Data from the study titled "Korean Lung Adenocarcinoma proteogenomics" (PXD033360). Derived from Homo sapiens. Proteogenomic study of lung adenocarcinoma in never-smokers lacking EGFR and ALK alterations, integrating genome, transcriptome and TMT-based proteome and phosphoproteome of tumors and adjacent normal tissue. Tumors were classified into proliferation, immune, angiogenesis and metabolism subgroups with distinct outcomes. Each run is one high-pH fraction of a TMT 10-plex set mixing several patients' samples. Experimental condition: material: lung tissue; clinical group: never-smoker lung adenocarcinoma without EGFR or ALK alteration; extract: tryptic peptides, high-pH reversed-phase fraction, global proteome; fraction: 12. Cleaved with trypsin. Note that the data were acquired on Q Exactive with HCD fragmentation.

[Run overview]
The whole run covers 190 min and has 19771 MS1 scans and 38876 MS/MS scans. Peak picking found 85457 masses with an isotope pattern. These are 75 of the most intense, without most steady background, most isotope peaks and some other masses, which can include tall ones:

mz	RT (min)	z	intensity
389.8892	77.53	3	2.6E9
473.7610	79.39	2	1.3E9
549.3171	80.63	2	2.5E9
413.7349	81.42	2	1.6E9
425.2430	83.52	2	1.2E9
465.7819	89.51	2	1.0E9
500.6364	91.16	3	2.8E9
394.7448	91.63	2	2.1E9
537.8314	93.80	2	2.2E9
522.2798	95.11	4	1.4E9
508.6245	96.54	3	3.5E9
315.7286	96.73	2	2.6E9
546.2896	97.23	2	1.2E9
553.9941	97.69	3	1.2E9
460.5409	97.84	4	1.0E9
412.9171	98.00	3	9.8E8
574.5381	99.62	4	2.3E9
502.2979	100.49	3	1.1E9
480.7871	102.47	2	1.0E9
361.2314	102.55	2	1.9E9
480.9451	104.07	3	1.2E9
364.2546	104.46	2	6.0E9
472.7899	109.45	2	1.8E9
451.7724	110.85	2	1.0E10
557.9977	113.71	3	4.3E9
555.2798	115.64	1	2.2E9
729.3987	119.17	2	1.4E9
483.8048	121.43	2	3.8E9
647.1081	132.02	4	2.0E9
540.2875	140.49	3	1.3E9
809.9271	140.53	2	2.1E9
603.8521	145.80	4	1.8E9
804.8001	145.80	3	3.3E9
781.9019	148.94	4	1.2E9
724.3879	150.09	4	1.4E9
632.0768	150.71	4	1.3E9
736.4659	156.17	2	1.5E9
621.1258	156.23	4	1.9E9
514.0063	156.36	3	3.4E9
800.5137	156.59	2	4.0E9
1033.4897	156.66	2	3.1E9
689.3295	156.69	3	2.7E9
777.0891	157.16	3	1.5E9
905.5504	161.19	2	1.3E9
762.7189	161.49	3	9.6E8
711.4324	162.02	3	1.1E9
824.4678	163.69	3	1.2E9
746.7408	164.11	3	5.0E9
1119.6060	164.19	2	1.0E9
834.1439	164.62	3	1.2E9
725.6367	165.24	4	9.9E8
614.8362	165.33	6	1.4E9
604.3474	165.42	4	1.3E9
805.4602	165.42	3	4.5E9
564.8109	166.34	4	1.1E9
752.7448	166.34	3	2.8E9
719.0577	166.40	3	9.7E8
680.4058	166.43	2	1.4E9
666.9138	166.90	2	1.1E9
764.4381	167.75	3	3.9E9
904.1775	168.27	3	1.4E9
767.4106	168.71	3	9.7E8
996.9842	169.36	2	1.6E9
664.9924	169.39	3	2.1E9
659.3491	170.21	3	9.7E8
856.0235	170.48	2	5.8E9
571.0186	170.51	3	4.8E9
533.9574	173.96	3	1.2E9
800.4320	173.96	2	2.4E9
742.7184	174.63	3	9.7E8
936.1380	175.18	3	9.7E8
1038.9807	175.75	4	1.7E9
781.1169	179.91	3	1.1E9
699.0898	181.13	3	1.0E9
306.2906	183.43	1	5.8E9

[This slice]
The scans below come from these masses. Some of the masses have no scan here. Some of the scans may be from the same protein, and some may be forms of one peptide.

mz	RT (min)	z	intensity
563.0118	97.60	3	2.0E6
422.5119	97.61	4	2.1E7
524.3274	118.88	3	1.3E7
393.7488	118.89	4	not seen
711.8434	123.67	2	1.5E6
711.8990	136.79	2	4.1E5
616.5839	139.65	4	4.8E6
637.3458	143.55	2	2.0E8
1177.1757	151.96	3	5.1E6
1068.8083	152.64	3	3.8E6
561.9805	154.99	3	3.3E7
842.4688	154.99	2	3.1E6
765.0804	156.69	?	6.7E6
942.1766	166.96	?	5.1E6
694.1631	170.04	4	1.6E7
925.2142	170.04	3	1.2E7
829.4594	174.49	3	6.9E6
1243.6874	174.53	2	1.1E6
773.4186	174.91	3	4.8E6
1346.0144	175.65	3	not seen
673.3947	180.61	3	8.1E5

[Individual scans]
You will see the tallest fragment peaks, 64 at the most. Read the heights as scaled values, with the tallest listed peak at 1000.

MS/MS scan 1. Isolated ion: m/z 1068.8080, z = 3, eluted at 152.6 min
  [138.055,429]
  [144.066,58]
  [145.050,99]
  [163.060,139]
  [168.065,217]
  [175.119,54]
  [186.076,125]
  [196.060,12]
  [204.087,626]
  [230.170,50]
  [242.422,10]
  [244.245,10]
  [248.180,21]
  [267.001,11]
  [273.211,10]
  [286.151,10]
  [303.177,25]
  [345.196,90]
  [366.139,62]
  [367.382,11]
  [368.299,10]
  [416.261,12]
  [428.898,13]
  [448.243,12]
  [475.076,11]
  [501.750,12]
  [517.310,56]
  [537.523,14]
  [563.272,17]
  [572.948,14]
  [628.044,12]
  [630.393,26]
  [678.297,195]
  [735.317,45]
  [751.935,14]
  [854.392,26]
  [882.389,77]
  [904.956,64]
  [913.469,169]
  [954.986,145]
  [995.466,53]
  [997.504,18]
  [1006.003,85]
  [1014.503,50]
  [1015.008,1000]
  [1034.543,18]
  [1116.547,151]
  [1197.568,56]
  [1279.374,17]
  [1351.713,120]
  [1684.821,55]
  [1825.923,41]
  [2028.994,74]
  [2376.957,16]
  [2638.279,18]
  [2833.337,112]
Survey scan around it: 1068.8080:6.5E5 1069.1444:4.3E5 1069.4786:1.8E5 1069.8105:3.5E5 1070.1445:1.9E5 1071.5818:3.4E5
Ions assigned: 175.119 = y1 +R; 303.177 = y2 +Q; 416.261 = y3 +I; 517.310 = y4 +T; 630.393 = y5 +L; 345.196 = b1 +(+229.16)-D; 563.272 = b3 +MS; 678.297 = b4 +D; 735.317 = b5 +G; 882.389 = b6 +F; 995.466 = b7 +I; 286.151 = y2-NH3; 448.243 = a2; 854.392 = a6; 138.055 = oxonium HexNAc fragment; 144.066 = oxonium HexNAc fragment; 168.065 = oxonium HexNAc-2H2O; 186.076 = oxonium HexNAc-H2O; 204.087 = oxonium HexNAc; 366.139 = oxonium HexHexNAc; 913.469 = Y0++; 1015.008 = Y1++; 1116.547 = Y2++; 1197.568 = Y3++; 1825.923 = Y0; 2028.994 = Y1; 230.170 = cleaved tag
Putative peptide: (+229.16)-DMSDGFISN(+1378.48)LTIQR
Estimated probability: 0.90
Protein: Prolyl 4-hydroxylase subunit alpha-1 (P4HA1, P13674)

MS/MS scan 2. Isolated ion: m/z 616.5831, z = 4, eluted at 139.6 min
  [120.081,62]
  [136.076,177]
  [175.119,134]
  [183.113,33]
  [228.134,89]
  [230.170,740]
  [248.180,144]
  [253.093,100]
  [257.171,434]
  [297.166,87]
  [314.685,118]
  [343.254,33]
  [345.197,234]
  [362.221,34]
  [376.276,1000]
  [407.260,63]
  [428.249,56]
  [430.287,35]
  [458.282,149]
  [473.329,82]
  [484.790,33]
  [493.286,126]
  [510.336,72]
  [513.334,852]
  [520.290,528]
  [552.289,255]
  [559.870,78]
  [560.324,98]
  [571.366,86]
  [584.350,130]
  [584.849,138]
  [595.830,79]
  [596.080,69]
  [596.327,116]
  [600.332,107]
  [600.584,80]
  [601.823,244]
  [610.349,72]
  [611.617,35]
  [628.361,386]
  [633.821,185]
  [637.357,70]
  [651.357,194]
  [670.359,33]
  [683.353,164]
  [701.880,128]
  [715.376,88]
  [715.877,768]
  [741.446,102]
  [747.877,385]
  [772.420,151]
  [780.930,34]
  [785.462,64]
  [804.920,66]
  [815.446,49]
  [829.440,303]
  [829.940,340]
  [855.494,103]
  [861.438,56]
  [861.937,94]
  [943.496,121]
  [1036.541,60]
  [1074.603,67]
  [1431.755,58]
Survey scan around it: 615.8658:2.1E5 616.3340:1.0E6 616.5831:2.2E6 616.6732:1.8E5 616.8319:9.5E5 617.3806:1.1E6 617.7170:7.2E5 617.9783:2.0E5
Ions assigned: 376.276 = y1 +K(+229.16); 513.334 = y2 +H; 257.171 = y2++; 628.361 = y3 +D; 314.685 = y3++; 741.446 = y4 +I; 855.494 = y5 +N; 428.249 = y5++; 484.790 = y6++ +I; 345.197 = b1 +(+229.16)-D; 458.282 = b2 +L; 571.366 = b3 +I; 552.289 = b7++; 633.821 = b8++ +Y; 683.353 = b9++ +V; 747.877 = b10++ +E; 861.438 = b12++ +IN; 610.349 = y3-H2O; 362.221 = y4-H2O++; 430.287 = a2; 600.332 = parent-CH4SO++++; 228.134 = int. IN; 253.093 = int. DH; 136.076 = immonium Y; 230.170 = cleaved tag; 600.584 = parent-CH4SO++++ M+1; 861.937 = b12++ M+1
Putative peptide: (+229.16)-DLINRM(+15.99)DYVEINIDHK(+229.16) with an M+1 precursor
Estimated probability: 0.99
Protein: Vigilin (HDLBP, Q00341)

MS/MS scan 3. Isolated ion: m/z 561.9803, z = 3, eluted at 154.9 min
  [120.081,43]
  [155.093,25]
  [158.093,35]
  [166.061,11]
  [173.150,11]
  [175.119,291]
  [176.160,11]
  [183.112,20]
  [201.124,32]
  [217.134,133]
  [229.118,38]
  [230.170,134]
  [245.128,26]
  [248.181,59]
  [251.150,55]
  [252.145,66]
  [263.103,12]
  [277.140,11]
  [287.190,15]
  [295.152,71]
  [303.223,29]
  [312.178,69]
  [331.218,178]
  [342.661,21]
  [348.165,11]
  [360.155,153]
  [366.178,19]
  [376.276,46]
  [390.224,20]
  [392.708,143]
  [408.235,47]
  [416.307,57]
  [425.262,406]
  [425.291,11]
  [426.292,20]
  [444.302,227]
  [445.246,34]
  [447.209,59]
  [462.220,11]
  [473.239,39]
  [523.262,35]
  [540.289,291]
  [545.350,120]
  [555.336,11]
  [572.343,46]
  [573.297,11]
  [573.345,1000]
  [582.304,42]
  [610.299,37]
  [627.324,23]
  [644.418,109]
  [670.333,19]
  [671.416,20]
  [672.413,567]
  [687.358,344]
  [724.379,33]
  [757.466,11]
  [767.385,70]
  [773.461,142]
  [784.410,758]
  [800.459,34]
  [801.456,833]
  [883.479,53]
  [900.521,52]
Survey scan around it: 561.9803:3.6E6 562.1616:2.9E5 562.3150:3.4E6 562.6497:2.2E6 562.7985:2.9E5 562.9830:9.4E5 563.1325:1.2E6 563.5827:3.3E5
Ions assigned: 175.119 = y1 +R; 312.178 = y2 +H; 425.262 = y3 +L; 540.289 = y4 +D; 687.358 = y5 +F; 784.410 = y6 +P; 392.708 = y6++; 883.479 = y7 +V; 331.218 = b1 +(+229.16)-T; 444.302 = b2 +I; 573.345 = b3 +E; 672.413 = b4 +V; 801.456 = b5 +E; 900.521 = b6 +V; 158.093 = y1-NH3; 295.152 = y2-NH3; 408.235 = y3-NH3; 523.262 = y4-NH3; 670.333 = y5-NH3; 767.385 = y6-NH3; 426.292 = b2-H2O; 555.336 = b3-H2O; 303.223 = a1; 416.307 = a2; 545.350 = a3; 644.418 = a4; 773.461 = a5; 201.124 = int. EV-CO; 217.134 = int. PF-CO; 229.118 = int. EV; 245.128 = int. PF; 251.150 = int. LH; 263.103 = int. FD; 360.155 = int. PFD; 366.178 = int. DLH; 473.239 = int. EVPF; 610.299 = int. PFDLH; 120.081 = immonium F; 230.170 = cleaved tag
Putative peptide: (+229.16)-TIEVEVPFDLHR
Estimated probability: 0.99
Protein: Vigilin (HDLBP, Q00341)

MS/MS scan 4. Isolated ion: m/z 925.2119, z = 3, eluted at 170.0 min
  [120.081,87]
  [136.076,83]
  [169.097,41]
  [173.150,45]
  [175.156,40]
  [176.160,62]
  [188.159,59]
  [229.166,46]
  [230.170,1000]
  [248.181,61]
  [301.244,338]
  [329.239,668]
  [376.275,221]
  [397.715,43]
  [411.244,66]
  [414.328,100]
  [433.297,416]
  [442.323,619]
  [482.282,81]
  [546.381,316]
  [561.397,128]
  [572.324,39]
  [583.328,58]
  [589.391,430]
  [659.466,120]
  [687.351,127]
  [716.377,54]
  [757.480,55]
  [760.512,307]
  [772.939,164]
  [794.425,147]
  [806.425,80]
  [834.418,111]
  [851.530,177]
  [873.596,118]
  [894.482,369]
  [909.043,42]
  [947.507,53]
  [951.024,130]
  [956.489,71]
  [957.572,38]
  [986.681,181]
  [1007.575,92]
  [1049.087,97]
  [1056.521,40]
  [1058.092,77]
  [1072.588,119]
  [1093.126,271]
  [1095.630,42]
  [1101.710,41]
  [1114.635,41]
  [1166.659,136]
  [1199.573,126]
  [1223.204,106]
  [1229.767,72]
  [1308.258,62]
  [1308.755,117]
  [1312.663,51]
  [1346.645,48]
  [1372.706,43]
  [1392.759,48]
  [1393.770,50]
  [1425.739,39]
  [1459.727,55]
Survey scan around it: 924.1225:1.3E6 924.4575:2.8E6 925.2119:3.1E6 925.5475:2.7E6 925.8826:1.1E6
Ions assigned: 376.275 = y1 +K(+229.16); 433.297 = y2 +G; 546.381 = y3 +I; 659.466 = y4 +I; 760.512 = y5 +T; 873.596 = y6 +I; 986.681 = y7 +L; 1101.710 = y8 +D; 1229.767 = y9 +Q; 851.530 = y11++ +K(+229.16)D; 909.043 = y12++ +D; 1093.126 = y16++; 1166.659 = y17++ +F; 1223.204 = y18++ +I; 329.239 = b1 +(+229.16)-V; 442.323 = b2 +I; 589.391 = b3 +F; 757.480 = b5 +PA; 1072.588 = b8 +AED; 772.939 = b10++ +K(+229.16)D; 894.482 = b12++ +QD; 951.024 = b13++ +L; 1007.575 = b14++ +I; 1058.092 = b15++ +T; 1114.635 = b16++ +I; 1049.087 = b15-H2O++; 301.244 = a1; 414.328 = a2; 561.397 = a3; 169.097 = int. PA; 716.377 = int. DK(+229.16)DQ; 120.081 = immonium F; 230.170 = cleaved tag
Putative peptide: (+229.16)-VIFPAAEDK(+229.16)DQDLITIIGK(+229.16)
Estimated probability: 0.99
Protein: Vigilin (HDLBP, Q00341)

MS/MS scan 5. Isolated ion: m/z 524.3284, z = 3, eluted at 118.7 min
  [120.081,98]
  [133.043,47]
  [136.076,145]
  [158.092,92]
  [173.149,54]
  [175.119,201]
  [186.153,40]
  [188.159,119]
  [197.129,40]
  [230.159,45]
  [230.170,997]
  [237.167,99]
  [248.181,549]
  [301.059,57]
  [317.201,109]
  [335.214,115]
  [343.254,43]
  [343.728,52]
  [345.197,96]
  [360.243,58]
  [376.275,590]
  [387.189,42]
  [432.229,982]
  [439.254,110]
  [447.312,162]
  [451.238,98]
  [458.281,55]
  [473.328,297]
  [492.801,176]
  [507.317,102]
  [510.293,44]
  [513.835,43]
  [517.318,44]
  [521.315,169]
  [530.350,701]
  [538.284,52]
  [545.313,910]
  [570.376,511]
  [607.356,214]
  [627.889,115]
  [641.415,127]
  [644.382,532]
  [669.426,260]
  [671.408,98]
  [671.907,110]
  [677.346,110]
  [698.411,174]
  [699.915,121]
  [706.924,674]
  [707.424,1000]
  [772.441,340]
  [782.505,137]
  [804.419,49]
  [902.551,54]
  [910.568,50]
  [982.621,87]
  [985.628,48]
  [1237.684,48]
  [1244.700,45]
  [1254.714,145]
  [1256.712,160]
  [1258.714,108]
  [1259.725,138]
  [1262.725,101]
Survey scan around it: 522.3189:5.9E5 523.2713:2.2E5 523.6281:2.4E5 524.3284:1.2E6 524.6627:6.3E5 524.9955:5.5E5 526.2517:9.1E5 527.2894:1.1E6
Ions assigned: 376.275 = y1 +K(+229.16); 473.328 = y2 +P; 237.167 = y2++; 530.350 = y3 +G; 343.728 = y4++ +R; 513.835 = y7++ +VQL; 570.376 = y8++ +I; 627.889 = y9++ +D; 317.201 = b1 +(+229.16)-S; 432.229 = b2 +D; 545.313 = b3 +I; 644.382 = b4 +V; 772.441 = b5 +Q; 521.315 = b7++ +LR; 669.426 = y4-NH3; 335.214 = y4-NH3++; 782.505 = y5-NH3; 910.568 = y6-NH3; 517.318 = a3; 230.170 = cleaved tag
Putative peptide: (+229.16)-SDIVQLRGPK(+229.16)
Estimated probability: 0.99
Protein: Vigilin (HDLBP, Q00341)

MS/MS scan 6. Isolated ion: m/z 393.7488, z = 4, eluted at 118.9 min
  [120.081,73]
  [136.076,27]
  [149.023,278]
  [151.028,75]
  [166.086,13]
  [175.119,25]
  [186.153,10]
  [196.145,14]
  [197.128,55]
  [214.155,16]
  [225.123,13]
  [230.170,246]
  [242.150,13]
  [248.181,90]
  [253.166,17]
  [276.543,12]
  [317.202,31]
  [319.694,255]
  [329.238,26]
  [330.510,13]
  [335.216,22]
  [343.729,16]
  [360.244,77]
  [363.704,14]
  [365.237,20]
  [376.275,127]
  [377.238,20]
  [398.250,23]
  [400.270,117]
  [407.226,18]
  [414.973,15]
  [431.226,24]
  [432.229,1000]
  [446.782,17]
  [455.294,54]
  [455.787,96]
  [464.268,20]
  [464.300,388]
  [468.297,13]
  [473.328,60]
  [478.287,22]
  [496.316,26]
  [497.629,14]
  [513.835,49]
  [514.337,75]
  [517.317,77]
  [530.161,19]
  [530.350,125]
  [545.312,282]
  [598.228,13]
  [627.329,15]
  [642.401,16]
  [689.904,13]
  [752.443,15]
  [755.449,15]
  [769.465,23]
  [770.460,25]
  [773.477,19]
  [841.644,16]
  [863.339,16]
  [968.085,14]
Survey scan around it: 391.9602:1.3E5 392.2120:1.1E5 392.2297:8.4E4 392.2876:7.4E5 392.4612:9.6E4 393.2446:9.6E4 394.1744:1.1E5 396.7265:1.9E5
Ions assigned: 376.275 = y1 +K(+229.16); 473.328 = y2 +P; 530.350 = y3 +G; 343.729 = y4++ +R; 400.270 = y5++ +L; 464.300 = y6++ +Q; 513.835 = y7++ +V; 317.202 = b1 +(+229.16)-S; 432.229 = b2 +D; 545.312 = b3 +I; 335.216 = y4-NH3++; 455.787 = y6-NH3++; 517.317 = a3; 214.155 = int. QL-CO; 242.150 = int. QL; 398.250 = int. QLR; 230.170 = cleaved tag; 514.337 = y7++ M+1
Putative peptide: (+229.16)-SDIVQLRGPK(+229.16) with an M+1 precursor
Estimated probability: 0.99
Protein: Vigilin (HDLBP, Q00341)

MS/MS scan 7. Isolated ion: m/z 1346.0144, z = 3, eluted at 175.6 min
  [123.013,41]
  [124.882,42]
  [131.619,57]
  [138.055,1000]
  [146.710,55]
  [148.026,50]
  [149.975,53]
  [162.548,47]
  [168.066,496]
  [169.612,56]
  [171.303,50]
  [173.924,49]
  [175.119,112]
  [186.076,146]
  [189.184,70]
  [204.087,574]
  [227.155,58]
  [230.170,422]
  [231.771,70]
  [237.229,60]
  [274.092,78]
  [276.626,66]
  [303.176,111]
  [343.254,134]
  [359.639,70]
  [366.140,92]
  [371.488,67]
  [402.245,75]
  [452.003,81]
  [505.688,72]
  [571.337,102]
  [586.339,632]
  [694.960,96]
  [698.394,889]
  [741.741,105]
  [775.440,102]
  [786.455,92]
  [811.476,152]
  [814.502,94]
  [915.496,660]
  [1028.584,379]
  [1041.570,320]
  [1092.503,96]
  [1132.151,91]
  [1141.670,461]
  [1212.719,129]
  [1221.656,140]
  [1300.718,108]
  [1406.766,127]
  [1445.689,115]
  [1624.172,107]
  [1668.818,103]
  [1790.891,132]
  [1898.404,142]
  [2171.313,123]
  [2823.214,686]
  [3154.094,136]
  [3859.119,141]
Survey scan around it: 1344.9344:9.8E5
Ions assigned: 175.119 = y1 +R; 303.176 = y3 +AG; 402.245 = y4 +V; 698.394 = y7 +PQA; 811.476 = y8 +L; 1041.570 = y10 +TE; 343.254 = b1 +(+229.16)-L; 586.339 = b3 +QD; 786.455 = b5 +IS; 915.496 = b6 +E; 1028.584 = b7 +L; 1141.670 = b8 +L; 230.170 = cleaved tag
Putative peptide: (+229.16)-LQDISELLATGAGLSESEAEPDGDHNITELPQAVAGR with an M+3 precursor
Estimated probability: 0.75
Runners-up: (+229.16)-LQDISELLATGAGLSESEAEPDGDHN(+0.98)ITELPQAVAGR with an M+2 precursor (confidence 0.15)
A deamidated peptide is hard to tell from a heavier isotope of the unmodified one.
Protein: Suppressor of SWI4 1 homolog (PPAN, Q9NQ55)

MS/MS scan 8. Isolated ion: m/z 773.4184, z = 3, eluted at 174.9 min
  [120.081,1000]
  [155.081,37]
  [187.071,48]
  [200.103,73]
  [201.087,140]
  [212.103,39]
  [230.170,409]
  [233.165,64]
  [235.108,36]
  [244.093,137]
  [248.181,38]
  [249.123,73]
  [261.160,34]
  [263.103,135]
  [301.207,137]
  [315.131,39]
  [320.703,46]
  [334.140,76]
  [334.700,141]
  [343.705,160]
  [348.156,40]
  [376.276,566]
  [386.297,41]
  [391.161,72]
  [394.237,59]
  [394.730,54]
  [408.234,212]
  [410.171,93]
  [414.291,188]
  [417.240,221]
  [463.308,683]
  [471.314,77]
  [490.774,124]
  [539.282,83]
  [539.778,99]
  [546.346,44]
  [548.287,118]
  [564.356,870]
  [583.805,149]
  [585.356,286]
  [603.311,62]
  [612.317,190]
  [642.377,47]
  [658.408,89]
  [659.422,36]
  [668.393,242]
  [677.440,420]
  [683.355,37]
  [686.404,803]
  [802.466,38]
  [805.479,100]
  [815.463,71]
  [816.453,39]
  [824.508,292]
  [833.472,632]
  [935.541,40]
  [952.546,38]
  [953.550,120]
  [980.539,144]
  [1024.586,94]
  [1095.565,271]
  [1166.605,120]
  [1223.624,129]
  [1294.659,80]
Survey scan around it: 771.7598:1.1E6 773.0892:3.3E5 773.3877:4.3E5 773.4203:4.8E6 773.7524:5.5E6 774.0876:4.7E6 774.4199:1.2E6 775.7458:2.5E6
Ions assigned: 376.276 = y1 +K(+229.16); 463.308 = y2 +S; 564.356 = y3 +T; 677.440 = y4 +L; 824.508 = y5 +F; 953.550 = y6 +E; 1024.586 = y7 +A; 301.207 = b1 +(+229.16)-A; 414.291 = b2 +I; 471.314 = b3 +G; 585.356 = b4 +N; 686.404 = b5 +T; 833.472 = b6 +F; 980.539 = b7 +F; 1095.565 = b8 +D; 1166.605 = b9 +A; 1223.624 = b10 +G; 1294.659 = b11 +A; 546.346 = y3-H2O; 659.422 = y4-H2O; 935.541 = y6-H2O; 668.393 = b5-H2O; 815.463 = b6-H2O; 816.453 = b6-NH3; 386.297 = a2; 658.408 = a5; 805.479 = a6; 952.546 = a7; 187.071 = int. DA; 200.103 = int. AGA; 201.087 = int. AE; 233.165 = int. FL-CO; 235.108 = int. FD-CO; 244.093 = int. DAG; 249.123 = int. TF; 261.160 = int. FL; 263.103 = int. FD; 315.131 = int. DAGA; 334.140 = int. FDA; 348.156 = int. AEF; 391.161 = int. FDAG; 410.171 = int. FFD; 120.081 = immonium F; 230.170 = cleaved tag
Putative peptide: (+229.16)-AIGNTFFDAGAAEFLTSK(+229.16)
Estimated probability: 0.99
Protein: Pyridine nucleotide-disulfide oxidoreductase domain-containing protein 1 (PYROXD1, Q8WU10)

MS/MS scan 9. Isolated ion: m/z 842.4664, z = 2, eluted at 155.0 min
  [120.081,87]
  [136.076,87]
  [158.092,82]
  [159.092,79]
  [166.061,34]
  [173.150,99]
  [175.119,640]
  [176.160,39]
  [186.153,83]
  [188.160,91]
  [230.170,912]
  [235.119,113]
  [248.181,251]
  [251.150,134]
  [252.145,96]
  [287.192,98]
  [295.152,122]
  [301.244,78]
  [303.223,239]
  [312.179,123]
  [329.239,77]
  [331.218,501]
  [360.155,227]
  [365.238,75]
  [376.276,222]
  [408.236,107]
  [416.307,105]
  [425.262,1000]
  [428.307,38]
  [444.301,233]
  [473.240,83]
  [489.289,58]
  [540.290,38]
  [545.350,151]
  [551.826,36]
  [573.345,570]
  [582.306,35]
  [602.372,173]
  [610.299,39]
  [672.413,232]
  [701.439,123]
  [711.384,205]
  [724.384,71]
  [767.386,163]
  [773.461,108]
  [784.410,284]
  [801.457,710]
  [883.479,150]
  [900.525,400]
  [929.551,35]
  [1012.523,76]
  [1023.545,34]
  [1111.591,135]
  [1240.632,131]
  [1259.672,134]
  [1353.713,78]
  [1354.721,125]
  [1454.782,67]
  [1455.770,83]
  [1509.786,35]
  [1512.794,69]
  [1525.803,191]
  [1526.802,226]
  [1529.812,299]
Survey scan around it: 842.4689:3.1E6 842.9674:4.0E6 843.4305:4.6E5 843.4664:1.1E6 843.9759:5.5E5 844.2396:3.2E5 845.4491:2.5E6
The same neutral mass as scan 3, at another charge and at about the same time. Recurring here: scan 3's b5, b6, y1, y2, y3, y4, y6 and y7.
Ions assigned: 175.119 = y1 +R; 312.179 = y2 +H; 425.262 = y3 +L; 540.290 = y4 +D; 784.410 = y6 +PF; 883.479 = y7 +V; 1012.523 = y8 +E; 1111.591 = y9 +V; 1240.632 = y10 +E; 1353.713 = y11 +I; 331.218 = b1 +(+229.16)-T; 444.301 = b2 +I; 573.345 = b3 +E; 672.413 = b4 +V; 801.457 = b5 +E; 900.525 = b6 +V; 1259.672 = b9 +PFD; 158.092 = y1-NH3; 295.152 = y2-NH3; 408.236 = y3-NH3; 767.386 = y6-NH3; 303.223 = a1; 416.307 = a2; 545.350 = a3; 773.461 = a5; 251.150 = int. LH; 360.155 = int. PFD; 473.240 = int. EVPF; 610.299 = int. PFDLH; 120.081 = immonium F; 230.170 = cleaved tag; 1354.721 = y11 M+1
Putative peptide: (+229.16)-TIEVEVPFDLHR
Estimated probability: 0.99
Protein: Vigilin (HDLBP, Q00341)

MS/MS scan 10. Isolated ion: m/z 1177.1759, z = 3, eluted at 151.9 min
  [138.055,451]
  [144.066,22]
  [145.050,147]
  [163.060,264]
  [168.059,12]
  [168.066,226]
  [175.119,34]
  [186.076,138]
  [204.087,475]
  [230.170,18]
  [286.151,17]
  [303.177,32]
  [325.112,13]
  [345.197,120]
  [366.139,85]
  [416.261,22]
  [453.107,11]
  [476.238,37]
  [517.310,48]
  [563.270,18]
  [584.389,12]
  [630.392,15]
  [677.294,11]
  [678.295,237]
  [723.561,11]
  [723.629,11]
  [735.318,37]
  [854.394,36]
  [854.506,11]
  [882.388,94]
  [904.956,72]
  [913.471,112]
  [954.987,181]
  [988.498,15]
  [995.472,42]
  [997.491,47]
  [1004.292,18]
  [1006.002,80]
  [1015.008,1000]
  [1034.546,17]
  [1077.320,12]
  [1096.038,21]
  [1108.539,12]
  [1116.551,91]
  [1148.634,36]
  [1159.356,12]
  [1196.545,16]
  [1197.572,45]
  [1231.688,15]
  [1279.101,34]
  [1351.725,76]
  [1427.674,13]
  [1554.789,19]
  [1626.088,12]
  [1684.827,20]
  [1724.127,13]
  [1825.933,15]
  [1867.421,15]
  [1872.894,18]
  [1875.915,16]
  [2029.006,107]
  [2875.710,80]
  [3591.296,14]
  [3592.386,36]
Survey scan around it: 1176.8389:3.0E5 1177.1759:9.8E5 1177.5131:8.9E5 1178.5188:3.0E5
Ions assigned: 175.119 = y1 +R; 303.177 = y2 +Q; 416.261 = y3 +I; 517.310 = y4 +T; 630.392 = y5 +L; 1148.634 = y10; 345.197 = b1 +(+229.16)-D; 476.238 = b2 +M; 563.270 = b3 +S; 678.295 = b4 +D; 735.318 = b5 +G; 882.388 = b6 +F; 995.472 = b7 +I; 1196.545 = b9 +SN; 286.151 = y2-NH3; 854.394 = a6; 138.055 = oxonium HexNAc fragment; 144.066 = oxonium HexNAc fragment; 168.066 = oxonium HexNAc-2H2O; 186.076 = oxonium HexNAc-H2O; 204.087 = oxonium HexNAc; 366.139 = oxonium HexHexNAc; 913.471 = Y0++; 1015.008 = Y1++; 1116.551 = Y2++; 1197.572 = Y3++; 1825.933 = Y0; 2029.006 = Y1; 230.170 = cleaved tag
Putative peptide: (+229.16)-DMSDGFISN(+1702.58)LTIQR with an M+1 precursor
Estimated probability: 0.90
Protein: Prolyl 4-hydroxylase subunit alpha-1 (P4HA1, P13674)

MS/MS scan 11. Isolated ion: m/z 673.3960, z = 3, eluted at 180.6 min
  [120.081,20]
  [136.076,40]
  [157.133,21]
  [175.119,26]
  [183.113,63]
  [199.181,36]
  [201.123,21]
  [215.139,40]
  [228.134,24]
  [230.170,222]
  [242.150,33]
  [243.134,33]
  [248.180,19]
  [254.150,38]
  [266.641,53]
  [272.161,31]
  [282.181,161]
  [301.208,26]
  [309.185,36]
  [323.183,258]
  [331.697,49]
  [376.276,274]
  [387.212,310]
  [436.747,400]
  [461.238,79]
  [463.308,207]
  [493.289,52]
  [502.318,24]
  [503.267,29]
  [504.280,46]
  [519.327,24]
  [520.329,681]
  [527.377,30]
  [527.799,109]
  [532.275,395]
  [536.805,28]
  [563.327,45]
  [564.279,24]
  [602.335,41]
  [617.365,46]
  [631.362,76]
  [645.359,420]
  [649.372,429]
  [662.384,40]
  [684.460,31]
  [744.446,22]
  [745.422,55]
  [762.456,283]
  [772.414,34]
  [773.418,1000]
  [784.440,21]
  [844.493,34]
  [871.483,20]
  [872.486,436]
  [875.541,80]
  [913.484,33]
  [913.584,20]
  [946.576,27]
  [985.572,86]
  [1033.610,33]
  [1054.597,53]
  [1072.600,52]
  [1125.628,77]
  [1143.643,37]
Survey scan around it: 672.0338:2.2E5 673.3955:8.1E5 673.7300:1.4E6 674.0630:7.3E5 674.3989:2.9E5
Ions assigned: 376.276 = y1 +K(+229.16); 463.308 = y2 +S; 520.329 = y3 +G; 649.372 = y4 +E; 762.456 = y5 +L; 875.541 = y6 +I; 946.576 = y7 +A; 1033.610 = y8 +S; 301.208 = b1 +(+229.16)-A; 461.238 = b2 +C(+57.02); 532.275 = b3 +A; 645.359 = b4 +L; 773.418 = b5 +Q; 872.486 = b6 +V; 985.572 = b7 +L; 1072.600 = b8 +S; 1143.643 = b9 +A; 502.318 = y3-H2O; 631.362 = y4-H2O; 744.446 = y5-H2O; 1054.597 = b8-H2O; 1125.628 = b9-H2O; 504.280 = a3; 617.365 = a4; 745.422 = a5; 844.493 = a6; 183.113 = int. LS-H2O; 201.123 = int. LS; 215.139 = int. LE-CO; 228.134 = int. QV; 242.150 = int. LQ; 243.134 = int. LE; 254.150 = int. LSA-H2O; 272.161 = int. LSA; 230.170 = cleaved tag
Putative peptide: (+229.16)-AC(+57.02)ALQVLSAILEGSK(+229.16)
Estimated probability: 0.99
Protein: HEAT repeat-containing protein 6 (HEATR6, Q6AI08)

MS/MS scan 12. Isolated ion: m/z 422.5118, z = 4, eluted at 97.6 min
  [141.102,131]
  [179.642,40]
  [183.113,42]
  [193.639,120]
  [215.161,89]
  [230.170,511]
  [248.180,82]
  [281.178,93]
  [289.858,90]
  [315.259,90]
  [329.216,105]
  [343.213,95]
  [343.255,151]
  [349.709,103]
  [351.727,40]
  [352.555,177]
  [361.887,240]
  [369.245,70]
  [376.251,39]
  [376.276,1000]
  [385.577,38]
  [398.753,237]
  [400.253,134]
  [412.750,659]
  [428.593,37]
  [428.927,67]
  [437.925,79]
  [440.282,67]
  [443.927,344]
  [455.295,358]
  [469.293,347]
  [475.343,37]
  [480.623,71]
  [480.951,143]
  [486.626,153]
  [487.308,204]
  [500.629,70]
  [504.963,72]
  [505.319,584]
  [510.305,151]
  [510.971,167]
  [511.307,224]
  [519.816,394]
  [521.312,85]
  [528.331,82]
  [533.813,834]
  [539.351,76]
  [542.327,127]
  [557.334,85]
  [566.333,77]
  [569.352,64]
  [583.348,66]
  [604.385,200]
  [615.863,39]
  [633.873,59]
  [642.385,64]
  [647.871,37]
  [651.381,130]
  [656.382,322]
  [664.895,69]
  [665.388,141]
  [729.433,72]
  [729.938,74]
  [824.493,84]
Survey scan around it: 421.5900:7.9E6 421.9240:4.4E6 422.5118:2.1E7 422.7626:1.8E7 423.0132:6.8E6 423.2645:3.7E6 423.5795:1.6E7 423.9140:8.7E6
Ions assigned: 376.276 = y1 +K(+229.16); 505.319 = y2 +E; 604.385 = y3 +V; 566.333 = y7++; 615.863 = y8++ +V; 651.381 = y9++ +A; 193.639 = b1++ +(+229.16)-R; 343.213 = b4++ +AVE; 281.178 = b5+++ +R; 542.327 = b7++ +LE; 361.887 = b7+++; 656.382 = b9++ +VE; 437.925 = b9+++; 487.308 = y2-H2O; 642.385 = y9-H2O++; 440.282 = b2-NH3; 539.351 = b3-NH3; 824.493 = b5-NH3; 412.750 = b5-NH3++; 469.293 = b6-NH3++; 533.813 = b7-NH3++; 583.348 = b8-NH3++; 647.871 = b9-NH3++; 230.170 = cleaved tag
Putative peptide: (+229.16)-RAVERLEVEK(+229.16)
Estimated probability: 0.99
Protein: Vigilin (HDLBP, Q00341)

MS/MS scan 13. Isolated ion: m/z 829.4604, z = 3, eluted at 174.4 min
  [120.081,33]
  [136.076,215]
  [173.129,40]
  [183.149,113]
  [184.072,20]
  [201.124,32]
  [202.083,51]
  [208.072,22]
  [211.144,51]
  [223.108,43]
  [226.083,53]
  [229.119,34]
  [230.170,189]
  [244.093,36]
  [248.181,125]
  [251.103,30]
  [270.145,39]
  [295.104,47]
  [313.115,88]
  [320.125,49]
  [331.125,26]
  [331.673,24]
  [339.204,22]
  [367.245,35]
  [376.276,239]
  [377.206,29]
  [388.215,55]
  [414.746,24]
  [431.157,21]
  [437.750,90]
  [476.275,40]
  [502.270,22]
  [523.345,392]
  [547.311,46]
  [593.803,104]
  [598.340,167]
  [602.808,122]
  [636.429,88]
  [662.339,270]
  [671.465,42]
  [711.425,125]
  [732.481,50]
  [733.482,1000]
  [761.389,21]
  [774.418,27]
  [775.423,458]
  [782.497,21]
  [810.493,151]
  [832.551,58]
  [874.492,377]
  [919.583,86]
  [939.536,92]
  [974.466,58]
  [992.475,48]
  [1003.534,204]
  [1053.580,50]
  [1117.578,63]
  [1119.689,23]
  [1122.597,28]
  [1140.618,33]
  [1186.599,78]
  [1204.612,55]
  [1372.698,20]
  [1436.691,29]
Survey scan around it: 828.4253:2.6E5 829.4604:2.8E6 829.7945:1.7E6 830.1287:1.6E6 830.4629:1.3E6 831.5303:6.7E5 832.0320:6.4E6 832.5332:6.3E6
Ions assigned: 376.276 = y1 +K(+229.16); 523.345 = y2 +F; 636.429 = y3 +I; 733.482 = y4 +P; 367.245 = y4++; 832.551 = y5 +V; 919.583 = y6 +S; 1119.689 = y8 +SI; 377.206 = b1 +(+229.16)-M(+15.99); 476.275 = b2 +V; 547.311 = b3 +A; 662.339 = b4 +D; 775.423 = b5 +L; 874.492 = b6 +V; 1003.534 = b7 +E; 1117.578 = b8 +N; 1204.612 = b9 +S; 598.340 = b4-CH4SO; 711.425 = b5-CH4SO; 810.493 = b6-CH4SO; 939.536 = b7-CH4SO; 1053.580 = b8-CH4SO; 1140.618 = b9-CH4SO; 1186.599 = b9-H2O; 1436.691 = b11-H2O; 173.129 = int. SI-CO; 183.149 = int. PI-CO; 184.072 = int. NS-H2O; 201.124 = int. SI; 202.083 = int. NS; 211.144 = int. PI; 223.108 = int. SY-CO; 226.083 = int. EN-H2O; 229.119 = int. DL; 244.093 = int. EN; 251.103 = int. SY; 313.115 = int. ENS-H2O; 331.125 = int. ENS; 120.081 = immonium F; 136.076 = immonium Y; 230.170 = cleaved tag
Putative peptide: (+229.16)-M(+15.99)VADLVENSYSISVPIFK(+229.16)
Estimated probability: 0.99
Protein: Vigilin (HDLBP, Q00341)

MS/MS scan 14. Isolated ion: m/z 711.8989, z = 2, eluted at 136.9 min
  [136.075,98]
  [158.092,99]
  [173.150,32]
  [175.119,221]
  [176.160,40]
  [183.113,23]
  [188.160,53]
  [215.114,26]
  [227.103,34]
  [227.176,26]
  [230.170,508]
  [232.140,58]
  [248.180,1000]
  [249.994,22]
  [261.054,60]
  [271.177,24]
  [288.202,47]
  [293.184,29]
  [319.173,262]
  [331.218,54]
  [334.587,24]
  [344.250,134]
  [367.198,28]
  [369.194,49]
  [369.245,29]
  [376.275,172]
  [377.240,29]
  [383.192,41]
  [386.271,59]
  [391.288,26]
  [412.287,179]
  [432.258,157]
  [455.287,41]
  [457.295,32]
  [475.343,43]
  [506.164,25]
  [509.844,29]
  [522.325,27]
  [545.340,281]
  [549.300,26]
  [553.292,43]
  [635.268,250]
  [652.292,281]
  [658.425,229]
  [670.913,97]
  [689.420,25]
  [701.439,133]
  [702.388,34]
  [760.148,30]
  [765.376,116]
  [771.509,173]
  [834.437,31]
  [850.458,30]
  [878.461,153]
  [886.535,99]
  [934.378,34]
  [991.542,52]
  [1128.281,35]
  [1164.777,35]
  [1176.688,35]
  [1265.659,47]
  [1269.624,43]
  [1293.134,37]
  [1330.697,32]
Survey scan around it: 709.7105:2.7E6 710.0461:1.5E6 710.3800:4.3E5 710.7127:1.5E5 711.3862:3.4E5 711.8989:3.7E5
Ions assigned: 175.119 = y1 +R; 232.140 = y2 +G; 319.173 = y3 +S; 432.258 = y4 +I; 545.340 = y5 +I; 658.425 = y6 +I; 771.509 = y7 +I; 886.535 = y8 +D; 386.271 = b1 +(+229.16)-R; 652.292 = b3 +C(+47.98)D; 765.376 = b4 +I; 878.461 = b5 +I; 991.542 = b6 +I; 158.092 = y1-NH3; 215.114 = y2-NH3; 635.268 = b3-NH3; 227.176 = int. II; 455.287 = int. DIII; 230.170 = cleaved tag
Putative peptide: (+229.16)-RC(+47.98)DIIIISGR
Estimated probability: 0.90
Protein: Vigilin (HDLBP, Q00341)

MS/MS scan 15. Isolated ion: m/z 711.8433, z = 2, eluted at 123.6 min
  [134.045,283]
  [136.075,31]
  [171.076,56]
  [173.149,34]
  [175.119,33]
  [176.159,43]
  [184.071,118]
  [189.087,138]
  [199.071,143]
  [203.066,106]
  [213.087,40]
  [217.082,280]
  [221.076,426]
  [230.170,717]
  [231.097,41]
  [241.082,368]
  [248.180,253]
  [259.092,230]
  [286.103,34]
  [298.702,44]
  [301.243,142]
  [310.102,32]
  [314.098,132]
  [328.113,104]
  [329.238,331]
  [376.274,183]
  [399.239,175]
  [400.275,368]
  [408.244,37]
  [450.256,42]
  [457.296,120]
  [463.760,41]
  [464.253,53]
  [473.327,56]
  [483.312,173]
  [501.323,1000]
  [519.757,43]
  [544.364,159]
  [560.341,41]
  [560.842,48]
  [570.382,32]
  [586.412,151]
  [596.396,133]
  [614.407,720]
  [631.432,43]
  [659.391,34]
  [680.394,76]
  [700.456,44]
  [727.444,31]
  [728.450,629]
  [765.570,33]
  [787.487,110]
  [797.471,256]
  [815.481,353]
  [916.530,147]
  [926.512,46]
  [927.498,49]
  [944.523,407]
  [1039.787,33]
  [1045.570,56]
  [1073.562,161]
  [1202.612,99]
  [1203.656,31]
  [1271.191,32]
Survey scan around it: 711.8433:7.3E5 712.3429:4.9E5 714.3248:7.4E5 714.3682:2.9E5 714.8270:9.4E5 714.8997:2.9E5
Ions assigned: 134.045 = y1 +D; 221.076 = y2 +S; 329.238 = b1 +(+229.16)-V; 400.275 = b2 +A; 501.323 = b3 +T; 614.407 = b4 +L; 728.450 = b5 +N; 815.481 = b6 +S; 944.523 = b7 +E; 1073.562 = b8 +E; 1202.612 = b9 +E; 203.066 = y2-H2O; 483.312 = b3-H2O; 596.396 = b4-H2O; 797.471 = b6-H2O; 926.512 = b7-H2O; 927.498 = b7-NH3; 301.243 = a1; 473.327 = a3; 586.412 = a4; 700.456 = a5; 787.487 = a6; 916.530 = a7; 1045.570 = a8; 189.087 = int. SE-CO; 199.071 = int. SE-H2O; 217.082 = int. SE; 231.097 = int. EE-CO; 241.082 = int. EE-H2O; 259.092 = int. EE; 230.170 = cleaved tag
Putative peptide: (+229.16)-VATLNSEEESD
Estimated probability: 0.99
Protein: Vigilin (HDLBP, Q00341)

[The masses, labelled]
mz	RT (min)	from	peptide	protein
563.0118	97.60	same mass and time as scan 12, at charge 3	(+229.16)-RAVERLEVEK(+229.16)	HDLBP
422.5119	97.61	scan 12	(+229.16)-RAVERLEVEK(+229.16)	HDLBP
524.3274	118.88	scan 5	(+229.16)-SDIVQLRGPK(+229.16)	HDLBP
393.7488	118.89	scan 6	(+229.16)-SDIVQLRGPK(+229.16) with an M+1 precursor	HDLBP
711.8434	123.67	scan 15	(+229.16)-VATLNSEEESD	HDLBP
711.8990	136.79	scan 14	(+229.16)-RC(+47.98)DIIIISGR	HDLBP
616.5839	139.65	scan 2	(+229.16)-DLINRM(+15.99)DYVEINIDHK(+229.16) with an M+1 precursor	HDLBP
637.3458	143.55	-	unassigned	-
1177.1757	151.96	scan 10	(+229.16)-DMSDGFISN(+1702.58)LTIQR with an M+1 precursor	P4HA1
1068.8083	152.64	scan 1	(+229.16)-DMSDGFISN(+1378.48)LTIQR	P4HA1
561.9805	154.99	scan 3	(+229.16)-TIEVEVPFDLHR	HDLBP
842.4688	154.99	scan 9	(+229.16)-TIEVEVPFDLHR	HDLBP
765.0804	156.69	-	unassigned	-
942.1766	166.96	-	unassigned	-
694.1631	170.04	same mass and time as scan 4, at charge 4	(+229.16)-VIFPAAEDK(+229.16)DQDLITIIGK(+229.16)	HDLBP
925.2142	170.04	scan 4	(+229.16)-VIFPAAEDK(+229.16)DQDLITIIGK(+229.16)	HDLBP
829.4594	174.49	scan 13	(+229.16)-M(+15.99)VADLVENSYSISVPIFK(+229.16)	HDLBP
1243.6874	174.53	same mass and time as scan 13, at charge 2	(+229.16)-M(+15.99)VADLVENSYSISVPIFK(+229.16)	HDLBP
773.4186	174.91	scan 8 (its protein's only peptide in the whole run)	(+229.16)-AIGNTFFDAGAAEFLTSK(+229.16)	PYROXD1 (rests on one peptide)
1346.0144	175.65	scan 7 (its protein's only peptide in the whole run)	(+229.16)-LQDISELLATGAGLSESEAEPDGDHNITELPQAVAGR with an M+3 precursor (uncertain)	PPAN (rests on one peptide)
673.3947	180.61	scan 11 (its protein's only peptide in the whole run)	(+229.16)-AC(+57.02)ALQVLSAILEGSK(+229.16)	HEATR6 (rests on one peptide)

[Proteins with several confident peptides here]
- Scans 2, 3, 4, 5, 6, 9, 12, 13, 14 and 15: 8 peptides of Vigilin (HDLBP, Q00341). These scans cover residues 26-36, 222-231, 430-445, 551-560, 573-590, 761-779, 947-956 and 974-985 of its 1268 residues.